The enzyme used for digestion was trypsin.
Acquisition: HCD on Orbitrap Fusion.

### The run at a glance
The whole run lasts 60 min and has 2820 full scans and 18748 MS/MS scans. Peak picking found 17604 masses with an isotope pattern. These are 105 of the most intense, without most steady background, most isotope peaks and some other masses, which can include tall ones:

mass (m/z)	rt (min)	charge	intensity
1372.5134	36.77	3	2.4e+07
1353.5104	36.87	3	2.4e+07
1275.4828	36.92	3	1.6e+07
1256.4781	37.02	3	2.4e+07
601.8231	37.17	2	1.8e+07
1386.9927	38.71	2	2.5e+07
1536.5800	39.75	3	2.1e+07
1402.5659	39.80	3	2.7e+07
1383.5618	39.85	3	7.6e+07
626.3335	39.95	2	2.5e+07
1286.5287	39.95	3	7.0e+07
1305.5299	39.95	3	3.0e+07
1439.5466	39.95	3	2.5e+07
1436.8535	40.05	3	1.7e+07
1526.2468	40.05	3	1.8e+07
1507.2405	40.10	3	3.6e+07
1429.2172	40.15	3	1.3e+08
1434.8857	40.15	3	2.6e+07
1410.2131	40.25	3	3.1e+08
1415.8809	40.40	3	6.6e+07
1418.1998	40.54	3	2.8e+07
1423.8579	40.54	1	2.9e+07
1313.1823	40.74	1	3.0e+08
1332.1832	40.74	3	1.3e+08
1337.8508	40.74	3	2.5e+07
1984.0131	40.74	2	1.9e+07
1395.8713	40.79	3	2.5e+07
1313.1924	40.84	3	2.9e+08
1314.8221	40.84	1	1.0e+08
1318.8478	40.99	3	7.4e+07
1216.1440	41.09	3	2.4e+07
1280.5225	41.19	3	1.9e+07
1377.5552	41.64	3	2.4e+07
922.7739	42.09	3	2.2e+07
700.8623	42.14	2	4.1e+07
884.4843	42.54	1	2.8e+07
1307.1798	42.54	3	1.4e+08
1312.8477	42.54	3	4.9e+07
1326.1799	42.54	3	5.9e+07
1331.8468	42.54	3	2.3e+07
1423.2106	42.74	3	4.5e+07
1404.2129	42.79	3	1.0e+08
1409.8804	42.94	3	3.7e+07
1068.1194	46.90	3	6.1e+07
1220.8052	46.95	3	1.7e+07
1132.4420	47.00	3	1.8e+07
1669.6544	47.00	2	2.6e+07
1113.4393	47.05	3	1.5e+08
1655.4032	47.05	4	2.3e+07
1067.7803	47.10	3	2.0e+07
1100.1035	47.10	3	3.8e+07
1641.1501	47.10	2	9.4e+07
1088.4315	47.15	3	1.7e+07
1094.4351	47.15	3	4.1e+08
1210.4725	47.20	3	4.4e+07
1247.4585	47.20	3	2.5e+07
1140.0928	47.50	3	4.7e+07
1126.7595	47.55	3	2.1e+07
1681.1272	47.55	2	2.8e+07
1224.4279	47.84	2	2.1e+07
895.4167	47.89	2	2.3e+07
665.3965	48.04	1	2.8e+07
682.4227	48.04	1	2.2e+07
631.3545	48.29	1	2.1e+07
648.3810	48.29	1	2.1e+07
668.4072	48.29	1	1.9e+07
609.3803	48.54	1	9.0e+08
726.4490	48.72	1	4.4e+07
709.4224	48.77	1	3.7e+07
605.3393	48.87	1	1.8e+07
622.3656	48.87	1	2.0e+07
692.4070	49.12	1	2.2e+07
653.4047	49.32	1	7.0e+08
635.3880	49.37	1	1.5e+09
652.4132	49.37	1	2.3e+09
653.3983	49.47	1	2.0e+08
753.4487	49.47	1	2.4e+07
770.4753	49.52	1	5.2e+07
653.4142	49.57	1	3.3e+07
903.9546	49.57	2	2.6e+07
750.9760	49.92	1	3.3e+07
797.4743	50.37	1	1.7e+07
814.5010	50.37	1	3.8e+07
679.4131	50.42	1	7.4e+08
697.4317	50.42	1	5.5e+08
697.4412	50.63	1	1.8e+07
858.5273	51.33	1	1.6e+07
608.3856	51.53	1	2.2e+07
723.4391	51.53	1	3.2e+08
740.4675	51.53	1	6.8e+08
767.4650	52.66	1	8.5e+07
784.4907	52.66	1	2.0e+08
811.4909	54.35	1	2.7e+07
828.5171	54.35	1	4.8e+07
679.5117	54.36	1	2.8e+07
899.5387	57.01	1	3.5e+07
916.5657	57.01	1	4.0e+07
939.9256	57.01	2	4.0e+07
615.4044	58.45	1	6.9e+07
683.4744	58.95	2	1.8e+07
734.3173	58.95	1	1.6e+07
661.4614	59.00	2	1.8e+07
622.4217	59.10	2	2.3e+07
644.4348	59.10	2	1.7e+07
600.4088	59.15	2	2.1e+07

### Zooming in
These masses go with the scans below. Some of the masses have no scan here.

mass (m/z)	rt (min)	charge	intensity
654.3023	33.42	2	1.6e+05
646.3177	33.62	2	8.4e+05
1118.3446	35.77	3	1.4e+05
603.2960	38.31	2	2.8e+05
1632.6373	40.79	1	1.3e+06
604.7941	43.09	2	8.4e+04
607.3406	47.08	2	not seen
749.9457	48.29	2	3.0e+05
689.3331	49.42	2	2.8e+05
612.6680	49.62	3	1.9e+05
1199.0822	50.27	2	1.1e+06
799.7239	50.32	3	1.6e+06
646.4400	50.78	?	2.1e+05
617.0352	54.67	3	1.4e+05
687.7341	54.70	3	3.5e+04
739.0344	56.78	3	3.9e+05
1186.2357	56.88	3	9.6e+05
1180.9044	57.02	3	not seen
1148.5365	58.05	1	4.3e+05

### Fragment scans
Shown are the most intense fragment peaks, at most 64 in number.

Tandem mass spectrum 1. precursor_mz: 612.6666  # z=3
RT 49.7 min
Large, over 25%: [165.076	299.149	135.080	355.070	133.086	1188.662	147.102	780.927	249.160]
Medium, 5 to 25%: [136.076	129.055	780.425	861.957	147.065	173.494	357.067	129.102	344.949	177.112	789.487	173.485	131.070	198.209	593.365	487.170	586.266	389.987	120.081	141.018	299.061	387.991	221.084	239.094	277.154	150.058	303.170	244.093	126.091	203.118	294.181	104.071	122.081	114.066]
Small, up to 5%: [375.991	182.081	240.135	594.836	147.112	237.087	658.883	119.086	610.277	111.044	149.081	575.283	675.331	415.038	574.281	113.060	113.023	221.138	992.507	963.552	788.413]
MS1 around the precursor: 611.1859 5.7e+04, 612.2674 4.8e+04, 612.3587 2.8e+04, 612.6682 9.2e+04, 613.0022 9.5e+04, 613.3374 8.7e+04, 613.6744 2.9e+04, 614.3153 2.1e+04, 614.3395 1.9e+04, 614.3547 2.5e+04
First choice: IYNEKPQSSPLTLAFK
Est. probability: 99%
Other candidates: none
Labelled peaks: {"147.112": "y(1)", "294.181": "y(2)", "789.487": "y(7)", "963.552": "y(9)", "1188.662": "y(11)", "594.836": "y(11)^2+", "658.883": "y(12)^2+", "780.425": "y(14)^2+", "861.957": "y(15)^2+", "277.154": "b(2)", "129.102": "y(1)-18", "249.160": "a(2)", "120.081": "immonium F", "136.076": "immonium Y", "780.927": "y(14)^2+ iso1"}

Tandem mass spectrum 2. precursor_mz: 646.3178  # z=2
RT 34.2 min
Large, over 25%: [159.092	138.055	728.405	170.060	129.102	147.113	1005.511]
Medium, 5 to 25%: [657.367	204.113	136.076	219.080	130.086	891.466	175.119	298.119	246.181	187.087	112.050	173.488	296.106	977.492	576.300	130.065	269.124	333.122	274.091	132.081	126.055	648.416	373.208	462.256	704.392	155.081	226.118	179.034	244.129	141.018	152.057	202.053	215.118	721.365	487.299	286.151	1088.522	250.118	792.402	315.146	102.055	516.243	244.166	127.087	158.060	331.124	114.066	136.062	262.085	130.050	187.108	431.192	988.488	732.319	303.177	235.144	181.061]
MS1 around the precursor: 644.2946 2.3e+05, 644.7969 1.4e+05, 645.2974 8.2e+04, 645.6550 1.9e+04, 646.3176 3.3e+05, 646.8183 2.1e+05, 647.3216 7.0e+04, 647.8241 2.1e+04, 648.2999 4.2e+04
First choice: WQSADKNSEVK
Est. probability: 99%
Other candidates: none
Labelled peaks: {"147.113": "y(1)", "246.181": "y(2)", "462.256": "y(4)", "576.300": "y(5)", "704.392": "y(6)", "977.492": "y(9)", "315.146": "b(2)", "129.102": "y(1)-18", "130.086": "y(1)-17", "1088.522": "y(10)-17", "298.119": "b(2)-17", "331.124": "internal-NSE", "102.055": "immonium E", "159.092": "immonium W"}

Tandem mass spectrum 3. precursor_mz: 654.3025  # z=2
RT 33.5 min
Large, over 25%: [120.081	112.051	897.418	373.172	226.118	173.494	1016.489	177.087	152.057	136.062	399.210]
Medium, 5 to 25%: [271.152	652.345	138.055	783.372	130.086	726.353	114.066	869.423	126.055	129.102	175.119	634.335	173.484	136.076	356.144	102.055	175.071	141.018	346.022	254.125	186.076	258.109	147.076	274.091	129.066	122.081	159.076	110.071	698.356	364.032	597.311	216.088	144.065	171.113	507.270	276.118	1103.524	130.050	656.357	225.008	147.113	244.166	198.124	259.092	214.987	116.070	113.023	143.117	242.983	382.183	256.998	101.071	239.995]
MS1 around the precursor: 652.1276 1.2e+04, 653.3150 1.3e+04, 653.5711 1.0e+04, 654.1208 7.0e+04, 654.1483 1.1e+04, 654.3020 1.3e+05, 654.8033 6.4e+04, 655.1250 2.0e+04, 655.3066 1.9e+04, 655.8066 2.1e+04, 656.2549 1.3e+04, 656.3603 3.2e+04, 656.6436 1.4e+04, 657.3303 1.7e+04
First choice: NRQPTEGNFSSA
Est. probability: 99%
Other candidates: none
Labelled peaks: {"177.087": "y(2)", "271.152": "b(2)", "399.210": "b(3)", "597.311": "b(5)", "726.353": "b(6)", "783.372": "b(7)", "897.418": "b(8)", "159.076": "y(2)-18", "254.125": "b(2)-17", "382.183": "b(3)-17", "698.356": "a(6)", "869.423": "a(8)", "101.071": "immonium Q", "102.055": "immonium E", "120.081": "immonium F"}

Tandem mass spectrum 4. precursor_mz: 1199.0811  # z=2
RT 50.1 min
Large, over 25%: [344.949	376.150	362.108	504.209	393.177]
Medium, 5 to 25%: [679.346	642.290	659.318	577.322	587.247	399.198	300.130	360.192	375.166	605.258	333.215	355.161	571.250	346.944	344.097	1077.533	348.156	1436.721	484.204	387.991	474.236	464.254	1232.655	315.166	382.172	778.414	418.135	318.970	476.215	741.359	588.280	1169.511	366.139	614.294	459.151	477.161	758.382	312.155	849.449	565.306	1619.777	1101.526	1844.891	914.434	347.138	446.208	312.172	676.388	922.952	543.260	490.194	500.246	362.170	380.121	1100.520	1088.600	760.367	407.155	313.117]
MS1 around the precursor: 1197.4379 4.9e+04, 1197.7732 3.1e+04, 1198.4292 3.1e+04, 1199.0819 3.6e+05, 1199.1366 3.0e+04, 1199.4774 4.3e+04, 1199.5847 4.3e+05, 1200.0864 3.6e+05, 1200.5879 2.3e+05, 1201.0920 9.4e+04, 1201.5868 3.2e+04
First choice: WAVPDYQTPYVNNAVNTMVSK
Est. probability: 90%
Other candidates: none
Labelled peaks: {"333.215": "y(3)", "464.254": "y(4)", "565.306": "y(5)", "679.346": "y(6)", "778.414": "y(7)", "849.449": "y(8)", "1077.533": "y(10)", "1436.721": "y(13)", "1619.777": "b(14)"}

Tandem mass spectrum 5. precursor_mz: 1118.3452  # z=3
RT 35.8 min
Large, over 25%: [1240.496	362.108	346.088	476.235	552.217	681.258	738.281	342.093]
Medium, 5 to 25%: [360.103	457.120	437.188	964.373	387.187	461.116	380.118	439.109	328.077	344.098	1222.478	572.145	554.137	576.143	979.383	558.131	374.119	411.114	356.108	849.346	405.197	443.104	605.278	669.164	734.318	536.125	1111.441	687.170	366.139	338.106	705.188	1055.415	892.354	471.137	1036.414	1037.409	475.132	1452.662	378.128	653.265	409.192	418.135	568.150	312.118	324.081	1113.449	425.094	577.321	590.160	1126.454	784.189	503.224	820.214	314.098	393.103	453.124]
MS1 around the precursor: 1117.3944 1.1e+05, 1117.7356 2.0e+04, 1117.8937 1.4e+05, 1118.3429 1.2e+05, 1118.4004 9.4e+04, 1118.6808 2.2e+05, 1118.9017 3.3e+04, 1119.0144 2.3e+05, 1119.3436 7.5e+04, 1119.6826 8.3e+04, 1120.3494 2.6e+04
First choice: EDDDDDDEEDDDEDDDDDDFDDEEAEEK
Est. probability: 90%
Other candidates: none
Labelled peaks: {"405.197": "y(3)", "476.235": "y(4)", "605.278": "y(5)", "734.318": "y(6)", "849.346": "y(7)", "964.373": "y(8)", "1111.441": "y(9)", "360.103": "b(3)", "475.132": "b(4)", "590.160": "b(5)", "705.188": "b(6)", "820.214": "b(7)", "387.187": "y(3)-18", "342.093": "b(3)-18", "457.120": "b(4)-18", "572.145": "b(5)-18", "687.170": "b(6)-18", "346.088": "internal-DDD", "356.108": "internal-DEE-18", "374.119": "internal-DEE", "378.128": "internal-DDF", "461.116": "internal-DDDD"}

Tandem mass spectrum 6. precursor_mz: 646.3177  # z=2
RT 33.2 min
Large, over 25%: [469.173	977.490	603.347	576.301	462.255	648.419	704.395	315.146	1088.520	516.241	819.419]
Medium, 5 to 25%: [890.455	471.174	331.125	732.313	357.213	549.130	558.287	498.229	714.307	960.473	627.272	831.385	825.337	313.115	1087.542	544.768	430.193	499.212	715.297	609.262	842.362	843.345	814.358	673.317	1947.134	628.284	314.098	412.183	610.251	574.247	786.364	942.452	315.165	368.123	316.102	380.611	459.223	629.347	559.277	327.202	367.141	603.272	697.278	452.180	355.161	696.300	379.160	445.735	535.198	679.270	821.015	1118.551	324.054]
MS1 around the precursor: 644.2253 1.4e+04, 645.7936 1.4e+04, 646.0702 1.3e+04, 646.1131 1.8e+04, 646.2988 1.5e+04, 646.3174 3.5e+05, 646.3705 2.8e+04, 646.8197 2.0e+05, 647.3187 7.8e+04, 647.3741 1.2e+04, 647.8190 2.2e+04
The same precursor as scan 2. The peaks in common include that scan's b(2), y(4), y(5), y(6) and y(9).
First choice: WQSADKNSEVK
Est. probability: 99%
Other candidates: none
Labelled peaks: {"462.255": "y(4)", "576.301": "y(5)", "704.395": "y(6)", "819.419": "y(7)", "890.455": "y(8)", "445.735": "y(8)^2+", "977.490": "y(9)", "315.146": "b(2)", "357.213": "y(3)-18", "558.287": "y(5)-18", "559.277": "y(5)-17", "960.473": "y(9)-17", "1087.542": "y(10)-18", "1088.520": "y(10)-17", "544.768": "y(10)-17^2+", "313.115": "internal-NSE-18", "315.165": "internal-ADK", "331.125": "internal-NSE", "430.193": "internal-NSEV", "459.223": "internal-KNSE"}

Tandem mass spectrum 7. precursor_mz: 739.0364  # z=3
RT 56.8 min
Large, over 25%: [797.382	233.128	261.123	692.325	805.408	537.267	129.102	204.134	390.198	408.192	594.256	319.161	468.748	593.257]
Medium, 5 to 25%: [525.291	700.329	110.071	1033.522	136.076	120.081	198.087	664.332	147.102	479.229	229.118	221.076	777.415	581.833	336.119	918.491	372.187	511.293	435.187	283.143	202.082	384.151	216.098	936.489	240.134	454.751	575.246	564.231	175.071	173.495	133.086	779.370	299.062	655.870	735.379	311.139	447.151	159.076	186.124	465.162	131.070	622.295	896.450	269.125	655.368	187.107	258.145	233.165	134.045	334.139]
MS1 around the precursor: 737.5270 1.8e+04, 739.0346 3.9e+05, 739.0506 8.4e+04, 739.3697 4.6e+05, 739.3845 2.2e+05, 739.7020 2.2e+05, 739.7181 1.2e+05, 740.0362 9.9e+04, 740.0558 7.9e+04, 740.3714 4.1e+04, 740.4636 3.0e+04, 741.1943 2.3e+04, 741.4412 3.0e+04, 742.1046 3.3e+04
First choice: KEGYDVILDANTVPYFADGK
Est. probability: 99%
Other candidates: none
Labelled peaks: {"204.134": "y(2)", "319.161": "y(3)", "390.198": "y(4)", "537.267": "y(5)", "700.329": "y(6)", "797.382": "y(7)", "896.450": "y(8)", "258.145": "b(2)", "593.257": "b(5)", "692.325": "b(6)", "805.408": "b(7)", "918.491": "b(8)", "1033.522": "b(9)", "129.102": "y(1)-18", "186.124": "y(2)-18", "187.107": "y(2)-17", "372.187": "y(4)-18", "779.370": "y(7)-18", "240.134": "b(2)-18", "575.246": "b(5)-18", "664.332": "a(6)", "777.415": "a(7)", "198.087": "internal-NT-18", "216.098": "internal-NT", "229.118": "internal-LD", "233.128": "internal-PY-28", "261.123": "internal-PY", "283.143": "internal-YF-28", "311.139": "internal-YF", "334.139": "internal-FAD", "336.119": "internal-GYD", "408.192": "internal-PYF", "435.187": "internal-GYDV", "465.162": "internal-EGYD", "479.229": "internal-PYFA", "594.256": "internal-PYFAD", "120.081": "immonium F", "136.076": "immonium Y"}

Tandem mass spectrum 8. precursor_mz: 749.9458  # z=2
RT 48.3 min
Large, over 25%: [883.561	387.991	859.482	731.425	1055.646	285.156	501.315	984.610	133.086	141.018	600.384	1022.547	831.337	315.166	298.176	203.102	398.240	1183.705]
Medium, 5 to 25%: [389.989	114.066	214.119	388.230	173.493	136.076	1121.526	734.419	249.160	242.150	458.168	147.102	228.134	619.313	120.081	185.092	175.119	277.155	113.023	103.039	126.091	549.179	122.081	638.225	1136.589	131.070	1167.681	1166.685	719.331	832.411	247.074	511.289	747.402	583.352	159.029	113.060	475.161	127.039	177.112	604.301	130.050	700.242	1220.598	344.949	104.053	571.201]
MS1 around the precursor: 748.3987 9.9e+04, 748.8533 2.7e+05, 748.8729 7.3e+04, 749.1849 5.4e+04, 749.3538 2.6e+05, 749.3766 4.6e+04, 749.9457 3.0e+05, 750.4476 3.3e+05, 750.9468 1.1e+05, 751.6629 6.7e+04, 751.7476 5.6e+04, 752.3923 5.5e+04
First choice: TTIQATPTVINLVK
Est. probability: 90%
Other candidates: none
Labelled peaks: {"883.561": "y(8)", "984.610": "y(9)", "1055.646": "y(10)", "1183.705": "y(11)", "203.102": "b(2)", "1166.685": "y(11)-17", "583.352": "y(11)-18^2+", "185.092": "b(2)-18", "298.176": "b(3)-18", "1167.681": "y(11)-17 iso1"}

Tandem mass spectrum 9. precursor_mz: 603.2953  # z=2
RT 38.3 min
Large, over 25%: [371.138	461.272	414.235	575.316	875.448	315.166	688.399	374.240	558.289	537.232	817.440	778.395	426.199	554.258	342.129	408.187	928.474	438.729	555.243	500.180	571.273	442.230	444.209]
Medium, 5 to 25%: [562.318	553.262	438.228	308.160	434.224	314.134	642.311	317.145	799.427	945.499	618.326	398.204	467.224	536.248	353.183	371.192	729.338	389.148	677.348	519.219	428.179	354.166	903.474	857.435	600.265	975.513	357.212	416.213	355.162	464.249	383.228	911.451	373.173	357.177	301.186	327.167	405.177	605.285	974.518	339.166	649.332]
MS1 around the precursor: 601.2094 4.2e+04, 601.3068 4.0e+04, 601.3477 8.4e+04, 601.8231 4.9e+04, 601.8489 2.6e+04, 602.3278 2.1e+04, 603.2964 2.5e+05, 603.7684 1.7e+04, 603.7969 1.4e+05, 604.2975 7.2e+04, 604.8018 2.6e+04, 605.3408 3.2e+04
First choice: EMQELNSLNK
Est. probability: 99%
Other candidates: none
Labelled peaks: {"374.240": "y(3)", "461.272": "y(4)", "575.316": "y(5)", "688.399": "y(6)", "817.440": "y(7)", "945.499": "y(8)", "389.148": "b(3)", "357.212": "y(3)-17", "558.289": "y(5)-17", "799.427": "y(7)-18", "928.474": "y(8)-17", "464.249": "y(8)-18^2+", "371.138": "b(3)-18", "500.180": "b(4)-18", "315.166": "internal-LNS", "339.166": "internal-ELN-18", "353.183": "internal-QEL-18", "357.177": "internal-ELN", "371.192": "internal-QEL", "444.209": "internal-ELNS"}

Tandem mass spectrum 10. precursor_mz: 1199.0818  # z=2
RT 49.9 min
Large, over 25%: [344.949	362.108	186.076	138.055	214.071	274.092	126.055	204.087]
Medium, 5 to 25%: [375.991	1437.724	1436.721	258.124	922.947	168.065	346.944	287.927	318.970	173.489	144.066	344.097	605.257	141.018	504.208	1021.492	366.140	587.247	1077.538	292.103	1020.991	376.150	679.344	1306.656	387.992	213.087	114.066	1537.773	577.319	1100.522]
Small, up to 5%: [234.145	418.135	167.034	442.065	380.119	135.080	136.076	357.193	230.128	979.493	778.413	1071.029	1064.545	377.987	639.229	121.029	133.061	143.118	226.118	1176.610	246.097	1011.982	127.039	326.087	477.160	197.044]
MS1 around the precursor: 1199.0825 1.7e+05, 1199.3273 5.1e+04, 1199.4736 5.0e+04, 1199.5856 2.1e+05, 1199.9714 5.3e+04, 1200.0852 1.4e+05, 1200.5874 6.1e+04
The same precursor as scan 4 and at about the same time. The peaks in common include that scan's y(6), y(7), y(10) and y(13).
First choice: WAVPDYQTPYVNNAVNTMVSK
Est. probability: 90%
Other candidates: none
Labelled peaks: {"234.145": "y(2)", "679.344": "y(6)", "778.413": "y(7)", "1077.538": "y(10)", "1176.610": "y(11)", "1436.721": "y(13)", "1537.773": "y(14)", "1020.991": "y(18)^2+", "258.124": "b(2)", "357.193": "b(3)", "1011.982": "y(18)-18^2+", "230.128": "a(2)", "136.076": "immonium Y", "1021.492": "y(18)^2+ iso1", "1437.724": "y(13) iso1"}

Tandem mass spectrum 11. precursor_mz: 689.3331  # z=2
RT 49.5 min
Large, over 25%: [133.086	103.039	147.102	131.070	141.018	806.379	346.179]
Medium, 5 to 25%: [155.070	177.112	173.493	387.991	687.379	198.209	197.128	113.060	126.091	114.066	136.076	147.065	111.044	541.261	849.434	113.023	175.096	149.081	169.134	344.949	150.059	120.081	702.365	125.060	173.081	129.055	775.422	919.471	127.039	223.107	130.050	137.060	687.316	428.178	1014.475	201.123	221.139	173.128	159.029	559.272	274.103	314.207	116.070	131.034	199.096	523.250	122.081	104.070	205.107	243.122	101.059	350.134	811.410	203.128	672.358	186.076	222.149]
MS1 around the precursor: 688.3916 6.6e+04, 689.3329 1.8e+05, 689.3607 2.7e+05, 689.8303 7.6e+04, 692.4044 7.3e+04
First choice: SADATLLSSDAPVM
Est. probability: 85%
Other candidates: none of these 15%
Labelled peaks: {"150.059": "y(1)", "346.179": "y(3)", "274.103": "b(3)", "559.272": "b(6)", "672.358": "b(7)", "428.178": "b(5)-18", "541.261": "b(6)-18", "1014.475": "b(11)-18"}

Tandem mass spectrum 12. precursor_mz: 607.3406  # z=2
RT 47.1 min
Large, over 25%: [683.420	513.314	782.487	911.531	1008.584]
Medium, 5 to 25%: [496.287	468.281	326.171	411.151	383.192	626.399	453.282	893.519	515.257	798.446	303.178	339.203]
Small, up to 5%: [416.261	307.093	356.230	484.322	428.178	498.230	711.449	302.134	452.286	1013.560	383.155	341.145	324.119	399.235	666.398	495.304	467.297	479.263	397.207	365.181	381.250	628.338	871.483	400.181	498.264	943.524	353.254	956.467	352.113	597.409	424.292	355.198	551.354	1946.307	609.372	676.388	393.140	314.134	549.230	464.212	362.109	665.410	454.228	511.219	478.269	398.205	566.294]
First choice: TAEIGLLPQDR as its M+1 isotope
Est. probability: 50%
Other candidates: none of these 50%
Labelled peaks: {"515.257": "y(4)", "628.338": "y(5)", "798.446": "y(7)", "911.531": "y(8)", "302.134": "b(3)", "498.230": "y(4)-17", "893.519": "y(8)-18", "397.207": "b(4)-18", "454.228": "b(5)-18"}

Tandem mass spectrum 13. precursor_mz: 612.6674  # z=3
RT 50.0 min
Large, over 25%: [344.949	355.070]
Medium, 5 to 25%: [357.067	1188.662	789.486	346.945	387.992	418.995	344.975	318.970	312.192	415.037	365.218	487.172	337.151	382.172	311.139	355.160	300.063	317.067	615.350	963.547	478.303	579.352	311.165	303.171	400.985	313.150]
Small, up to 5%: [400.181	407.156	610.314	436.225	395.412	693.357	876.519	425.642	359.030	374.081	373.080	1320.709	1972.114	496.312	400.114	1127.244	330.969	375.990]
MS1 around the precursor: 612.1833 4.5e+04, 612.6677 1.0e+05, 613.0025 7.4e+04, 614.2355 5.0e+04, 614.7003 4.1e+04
Same precursor as scan 1 and at about the same time. Recurring here: scan 1's y(7), y(9) and y(11).
First choice: IYNEKPQSSPLTLAFK
Est. probability: 90%
Other candidates: none
Labelled peaks: {"365.218": "y(3)", "478.303": "y(4)", "579.352": "y(5)", "789.486": "y(7)", "876.519": "y(8)", "963.547": "y(9)", "1188.662": "y(11)"}

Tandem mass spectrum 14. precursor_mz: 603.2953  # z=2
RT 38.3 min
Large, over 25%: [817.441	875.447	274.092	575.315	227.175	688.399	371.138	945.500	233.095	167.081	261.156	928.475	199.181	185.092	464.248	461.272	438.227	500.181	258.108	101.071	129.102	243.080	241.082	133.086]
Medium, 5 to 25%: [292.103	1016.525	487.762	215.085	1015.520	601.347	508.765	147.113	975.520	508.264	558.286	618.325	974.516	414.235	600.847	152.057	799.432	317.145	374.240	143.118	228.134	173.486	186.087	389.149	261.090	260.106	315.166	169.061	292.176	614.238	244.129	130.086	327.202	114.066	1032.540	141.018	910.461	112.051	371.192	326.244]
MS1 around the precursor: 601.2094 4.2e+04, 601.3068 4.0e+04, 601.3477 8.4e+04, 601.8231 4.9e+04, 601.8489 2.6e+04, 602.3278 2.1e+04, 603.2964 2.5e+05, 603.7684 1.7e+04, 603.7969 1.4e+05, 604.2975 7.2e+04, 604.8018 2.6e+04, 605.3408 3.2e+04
Same precursor as scan 9 and at about the same time. Shared peaks include scan 9's b(3), y(3), y(4), y(5), y(6), y(7) and y(8).
First choice: EMQELNSLNK
Est. probability: 99%
Other candidates: none
Labelled peaks: {"147.113": "y(1)", "261.156": "y(2)", "374.240": "y(3)", "461.272": "y(4)", "575.315": "y(5)", "688.399": "y(6)", "817.441": "y(7)", "945.500": "y(8)", "261.090": "b(2)", "389.149": "b(3)", "129.102": "y(1)-18", "130.086": "y(1)-17", "244.129": "y(2)-17", "558.286": "y(5)-17", "799.432": "y(7)-18", "928.475": "y(8)-17", "464.248": "y(8)-18^2+", "243.080": "b(2)-18", "371.138": "b(3)-18", "500.181": "b(4)-18", "233.095": "a(2)", "228.134": "internal-LN", "258.108": "internal-QE", "260.106": "internal-MQ", "315.166": "internal-LNS", "371.192": "internal-QEL", "101.071": "immonium Q"}

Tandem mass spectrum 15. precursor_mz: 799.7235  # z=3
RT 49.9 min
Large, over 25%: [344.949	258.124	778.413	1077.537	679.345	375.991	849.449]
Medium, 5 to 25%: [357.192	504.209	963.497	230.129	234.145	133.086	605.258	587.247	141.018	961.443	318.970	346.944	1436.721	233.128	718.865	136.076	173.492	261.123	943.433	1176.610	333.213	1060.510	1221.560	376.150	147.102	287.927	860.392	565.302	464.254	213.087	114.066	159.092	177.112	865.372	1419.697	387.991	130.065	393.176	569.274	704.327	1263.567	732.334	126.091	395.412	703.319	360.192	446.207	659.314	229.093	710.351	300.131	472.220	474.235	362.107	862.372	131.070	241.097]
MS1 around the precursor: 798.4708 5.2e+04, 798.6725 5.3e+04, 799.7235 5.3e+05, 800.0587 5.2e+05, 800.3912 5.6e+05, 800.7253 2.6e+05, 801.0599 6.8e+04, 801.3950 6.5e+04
The same neutral mass as scan 10, in a different charge state and at about the same time. Recurring here: scan 10's b(2), b(3), y(2), y(6), y(7), y(10), y(11) and y(13).
First choice: WAVPDYQTPYVNNAVNTMVSK
Est. probability: 99%
Other candidates: none
Labelled peaks: {"234.145": "y(2)", "333.213": "y(3)", "464.254": "y(4)", "565.302": "y(5)", "679.345": "y(6)", "778.413": "y(7)", "849.449": "y(8)", "963.497": "y(9)", "1077.537": "y(10)", "1176.610": "y(11)", "1436.721": "y(13)", "718.865": "y(13)^2+", "258.124": "b(2)", "357.192": "b(3)", "569.274": "b(5)", "732.334": "b(6)", "860.392": "b(7)", "961.443": "b(8)", "1221.560": "b(10)", "1060.510": "y(10)-17", "1419.697": "y(13)-17", "710.351": "y(13)-17^2+", "943.433": "b(8)-18", "230.129": "a(2)", "213.087": "internal-PD", "229.093": "internal-NN", "233.128": "internal-PY-28", "261.123": "internal-PY", "300.131": "internal-NNA", "360.192": "internal-PYV", "376.150": "internal-PDY", "393.176": "internal-YQT", "446.207": "internal-VNTM", "474.235": "internal-PYVN", "504.209": "internal-PDYQ", "605.258": "internal-PDYQT", "659.314": "internal-PYVNNA", "136.076": "immonium Y", "159.092": "immonium W"}

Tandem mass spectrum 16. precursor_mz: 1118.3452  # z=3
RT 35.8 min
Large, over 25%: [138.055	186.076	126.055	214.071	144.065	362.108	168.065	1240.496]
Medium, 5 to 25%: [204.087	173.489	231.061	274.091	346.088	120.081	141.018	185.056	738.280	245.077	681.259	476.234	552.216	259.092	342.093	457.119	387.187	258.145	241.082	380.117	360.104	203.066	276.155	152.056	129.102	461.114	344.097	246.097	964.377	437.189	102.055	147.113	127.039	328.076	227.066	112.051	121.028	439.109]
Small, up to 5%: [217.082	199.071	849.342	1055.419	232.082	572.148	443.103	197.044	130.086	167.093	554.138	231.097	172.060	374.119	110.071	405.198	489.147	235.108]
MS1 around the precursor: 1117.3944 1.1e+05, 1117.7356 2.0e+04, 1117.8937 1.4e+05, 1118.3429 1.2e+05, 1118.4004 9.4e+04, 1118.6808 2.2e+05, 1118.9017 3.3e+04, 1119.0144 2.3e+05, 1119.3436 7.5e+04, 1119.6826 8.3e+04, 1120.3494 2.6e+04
Same precursor as scan 5 and at about the same time. Shared peaks include that scan's b(3), y(3), y(4), y(7) and y(8).
First choice: EDDDDDDEEDDDEDDDDDDFDDEEAEEK
Est. probability: 90%
Other candidates: none
Labelled peaks: {"147.113": "y(1)", "276.155": "y(2)", "405.198": "y(3)", "476.234": "y(4)", "849.342": "y(7)", "964.377": "y(8)", "245.077": "b(2)", "360.104": "b(3)", "129.102": "y(1)-18", "130.086": "y(1)-17", "258.145": "y(2)-18", "387.187": "y(3)-18", "227.066": "b(2)-18", "342.093": "b(3)-18", "457.119": "b(4)-18", "572.148": "b(5)-18", "102.055": "a(1)", "217.082": "a(2)", "120.081": "immonium F"}

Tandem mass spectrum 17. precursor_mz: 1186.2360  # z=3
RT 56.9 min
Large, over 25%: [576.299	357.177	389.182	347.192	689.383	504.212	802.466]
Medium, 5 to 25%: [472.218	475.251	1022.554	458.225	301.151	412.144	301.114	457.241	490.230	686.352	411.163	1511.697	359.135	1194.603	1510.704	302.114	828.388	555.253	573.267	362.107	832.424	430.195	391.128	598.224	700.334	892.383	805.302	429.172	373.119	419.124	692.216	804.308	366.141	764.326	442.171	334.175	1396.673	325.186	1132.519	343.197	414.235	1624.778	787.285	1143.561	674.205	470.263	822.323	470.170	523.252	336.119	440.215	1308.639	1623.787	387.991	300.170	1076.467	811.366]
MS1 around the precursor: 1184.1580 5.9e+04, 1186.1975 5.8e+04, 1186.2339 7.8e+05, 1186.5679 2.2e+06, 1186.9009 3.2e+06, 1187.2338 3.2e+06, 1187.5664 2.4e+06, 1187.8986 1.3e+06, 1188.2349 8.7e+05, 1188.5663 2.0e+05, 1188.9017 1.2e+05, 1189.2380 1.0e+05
First choice: IENM(ox)PYQTTLQQGDWLIDSNGNGYLITQAEK
Est. probability: 90%
Other candidates: none
Labelled peaks: {"347.192": "y(3)", "475.251": "y(4)", "576.299": "y(5)", "689.383": "y(6)", "802.466": "y(7)", "1022.554": "y(9)", "357.177": "b(3)", "504.212": "b(4)", "764.326": "b(6)", "892.383": "b(7)", "457.241": "y(4)-18", "458.225": "y(4)-17", "440.215": "b(4)-64", "700.334": "b(6)-64", "828.388": "b(7)-64", "1076.467": "b(9)-18", "1143.561": "b(10)-64", "300.170": "internal-WL", "301.114": "internal-QGD", "301.151": "internal-TQA", "302.114": "internal-DW", "325.186": "internal-TLQ-18", "334.175": "internal-GYL", "343.197": "internal-TLQ", "359.135": "internal-NM(ox)P", "373.119": "internal-ENM(ox)-18", "389.182": "internal-PYQ", "391.128": "internal-ENM(ox)", "414.235": "internal-ITQA", "429.172": "internal-QQGD", "430.195": "internal-IDSN", "472.218": "internal-GDWL", "490.230": "internal-PYQT"}

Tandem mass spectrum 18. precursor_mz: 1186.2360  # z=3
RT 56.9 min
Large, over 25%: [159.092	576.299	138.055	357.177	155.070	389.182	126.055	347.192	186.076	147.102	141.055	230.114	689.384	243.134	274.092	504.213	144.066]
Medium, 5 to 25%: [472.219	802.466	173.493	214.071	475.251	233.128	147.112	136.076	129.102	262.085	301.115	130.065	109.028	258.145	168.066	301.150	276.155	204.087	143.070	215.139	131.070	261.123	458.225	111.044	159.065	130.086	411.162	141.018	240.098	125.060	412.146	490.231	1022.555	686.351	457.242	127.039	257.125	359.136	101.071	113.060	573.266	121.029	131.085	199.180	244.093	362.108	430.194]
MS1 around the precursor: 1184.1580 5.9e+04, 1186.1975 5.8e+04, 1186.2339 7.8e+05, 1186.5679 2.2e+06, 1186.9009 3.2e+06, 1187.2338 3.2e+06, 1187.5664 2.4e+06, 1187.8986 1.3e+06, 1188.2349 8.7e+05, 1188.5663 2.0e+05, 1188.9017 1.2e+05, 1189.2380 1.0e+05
The same precursor as scan 17 and at about the same time. Recurring here: scan 17's b(3), b(4), y(3), y(4), y(5), y(6), y(7) and y(9).
First choice: IENM(ox)PYQTTLQQGDWLIDSNGNGYLITQAEK
Est. probability: 90%
Other candidates: none
Labelled peaks: {"147.112": "y(1)", "276.155": "y(2)", "347.192": "y(3)", "475.251": "y(4)", "576.299": "y(5)", "689.384": "y(6)", "802.466": "y(7)", "1022.555": "y(9)", "243.134": "b(2)", "357.177": "b(3)", "504.213": "b(4)", "129.102": "y(1)-18", "130.086": "y(1)-17", "258.145": "y(2)-18", "457.242": "y(4)-18", "458.225": "y(4)-17", "215.139": "a(2)", "301.115": "internal-QGD", "301.150": "internal-TQA", "359.136": "internal-NM(ox)P", "389.182": "internal-PYQ", "430.194": "internal-IDSN", "472.219": "internal-GDWL", "490.231": "internal-PYQT", "101.071": "immonium Q", "136.076": "immonium Y", "159.092": "immonium W"}

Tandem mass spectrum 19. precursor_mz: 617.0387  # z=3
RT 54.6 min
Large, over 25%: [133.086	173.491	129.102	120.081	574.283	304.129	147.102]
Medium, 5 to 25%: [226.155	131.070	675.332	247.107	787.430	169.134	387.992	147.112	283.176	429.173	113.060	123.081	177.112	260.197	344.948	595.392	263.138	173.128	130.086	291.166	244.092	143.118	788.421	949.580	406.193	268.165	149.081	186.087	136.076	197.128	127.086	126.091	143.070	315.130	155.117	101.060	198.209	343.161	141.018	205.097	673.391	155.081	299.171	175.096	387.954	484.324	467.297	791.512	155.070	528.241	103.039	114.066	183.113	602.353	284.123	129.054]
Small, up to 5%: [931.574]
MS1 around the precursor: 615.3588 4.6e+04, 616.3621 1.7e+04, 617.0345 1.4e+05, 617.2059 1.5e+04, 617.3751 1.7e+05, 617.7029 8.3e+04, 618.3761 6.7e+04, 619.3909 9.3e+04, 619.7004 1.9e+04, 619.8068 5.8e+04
First choice: KALGPKPVASINANEVIK
Est. probability: 90%
Other candidates: none
Labelled peaks: {"147.112": "y(1)", "260.197": "y(2)", "602.353": "y(5)", "673.391": "y(6)", "787.430": "y(7)", "467.297": "b(5)", "595.392": "b(6)", "791.512": "b(8)", "949.580": "b(10)", "129.102": "y(1)-18", "130.086": "y(1)-17", "183.113": "b(2)-17", "177.112": "b(4)-17^2+", "931.574": "b(10)-18"}

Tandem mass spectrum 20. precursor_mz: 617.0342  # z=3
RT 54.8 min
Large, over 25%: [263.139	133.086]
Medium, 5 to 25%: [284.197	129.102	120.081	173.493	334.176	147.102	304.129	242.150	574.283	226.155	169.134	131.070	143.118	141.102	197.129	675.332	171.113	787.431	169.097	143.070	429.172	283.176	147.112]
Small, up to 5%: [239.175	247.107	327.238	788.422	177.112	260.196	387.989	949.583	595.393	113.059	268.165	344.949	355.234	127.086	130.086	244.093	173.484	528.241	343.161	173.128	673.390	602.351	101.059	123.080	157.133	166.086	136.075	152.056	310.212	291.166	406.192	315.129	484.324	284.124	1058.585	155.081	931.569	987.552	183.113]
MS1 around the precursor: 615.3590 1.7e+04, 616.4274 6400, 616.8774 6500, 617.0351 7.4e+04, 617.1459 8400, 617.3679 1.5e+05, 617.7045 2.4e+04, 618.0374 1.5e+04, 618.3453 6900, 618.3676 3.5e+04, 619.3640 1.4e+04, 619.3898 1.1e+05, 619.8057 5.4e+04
The same precursor as scan 19 and at about the same time. Shared peaks include scan 19's b(6), b(10), y(1), y(2), y(5), y(6) and y(7).
First choice: KALGPKPVASINANEVIK
Est. probability: 90%
Other candidates: none
Labelled peaks: {"147.112": "y(1)", "260.196": "y(2)", "602.351": "y(5)", "673.390": "y(6)", "787.431": "y(7)", "987.552": "y(9)", "1058.585": "y(10)", "595.393": "b(6)", "949.583": "b(10)", "129.102": "y(1)-18", "130.086": "y(1)-17", "183.113": "b(2)-17", "177.112": "b(4)-17^2+", "931.569": "b(10)-18"}

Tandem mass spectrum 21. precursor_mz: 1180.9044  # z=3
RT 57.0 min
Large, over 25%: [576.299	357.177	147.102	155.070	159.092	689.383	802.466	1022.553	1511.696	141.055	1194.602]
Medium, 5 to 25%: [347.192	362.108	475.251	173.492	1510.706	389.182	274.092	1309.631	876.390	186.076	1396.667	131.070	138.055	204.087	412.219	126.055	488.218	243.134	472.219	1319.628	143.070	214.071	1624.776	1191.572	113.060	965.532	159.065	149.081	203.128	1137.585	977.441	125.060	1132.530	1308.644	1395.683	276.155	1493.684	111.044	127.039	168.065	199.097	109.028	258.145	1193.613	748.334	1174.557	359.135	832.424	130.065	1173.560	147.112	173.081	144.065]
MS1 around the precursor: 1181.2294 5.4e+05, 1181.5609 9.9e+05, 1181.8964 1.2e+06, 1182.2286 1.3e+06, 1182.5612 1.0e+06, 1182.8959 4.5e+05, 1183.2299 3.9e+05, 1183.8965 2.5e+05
Relative to scan 17, this peptide measures about 15.99 Da lighter. Shared peaks include scan 17's b(3), y(3), y(4), y(5), y(6), y(7) and y(9). Moved by the same mass: that scan's b(4) to 488.218, b(6) to 748.334, b(7) to 876.390.
First choice: IENMPYQTTLQQGDWLIDSNGNGYLITQAEK
Est. probability: 99%
Other candidates: none
Labelled peaks: {"147.112": "y(1)", "276.155": "y(2)", "347.192": "y(3)", "475.251": "y(4)", "576.299": "y(5)", "689.383": "y(6)", "802.466": "y(7)", "965.532": "y(8)", "1022.553": "y(9)", "1193.613": "y(11)", "243.134": "b(2)", "357.177": "b(3)", "488.218": "b(4)", "748.334": "b(6)", "876.390": "b(7)", "977.441": "b(8)", "1191.572": "b(10)", "1319.628": "b(11)", "258.145": "y(2)-18", "1173.560": "b(10)-18", "359.135": "internal-GDW", "389.182": "internal-PYQ", "472.219": "internal-GDWL", "159.092": "immonium W", "1174.557": "b(10)-18 iso1"}

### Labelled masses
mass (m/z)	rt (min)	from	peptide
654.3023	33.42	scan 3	NRQPTEGNFSSA
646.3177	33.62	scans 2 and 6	WQSADKNSEVK
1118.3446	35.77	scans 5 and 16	EDDDDDDEEDDDEDDDDDDFDDEEAEEK
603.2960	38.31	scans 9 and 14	EMQELNSLNK
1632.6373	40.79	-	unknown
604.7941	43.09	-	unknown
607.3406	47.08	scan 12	TAEIGLLPQDR as its M+1 isotope (uncertain)
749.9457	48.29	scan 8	TTIQATPTVINLVK
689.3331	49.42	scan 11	SADATLLSSDAPVM
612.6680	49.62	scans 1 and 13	IYNEKPQSSPLTLAFK
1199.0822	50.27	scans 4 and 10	WAVPDYQTPYVNNAVNTMVSK
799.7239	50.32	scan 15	WAVPDYQTPYVNNAVNTMVSK
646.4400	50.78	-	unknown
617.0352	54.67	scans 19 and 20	KALGPKPVASINANEVIK
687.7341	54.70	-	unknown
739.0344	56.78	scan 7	KEGYDVILDANTVPYFADGK
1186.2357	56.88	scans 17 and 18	IENM(ox)PYQTTLQQGDWLIDSNGNGYLITQAEK
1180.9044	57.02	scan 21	IENMPYQTTLQQGDWLIDSNGNGYLITQAEK
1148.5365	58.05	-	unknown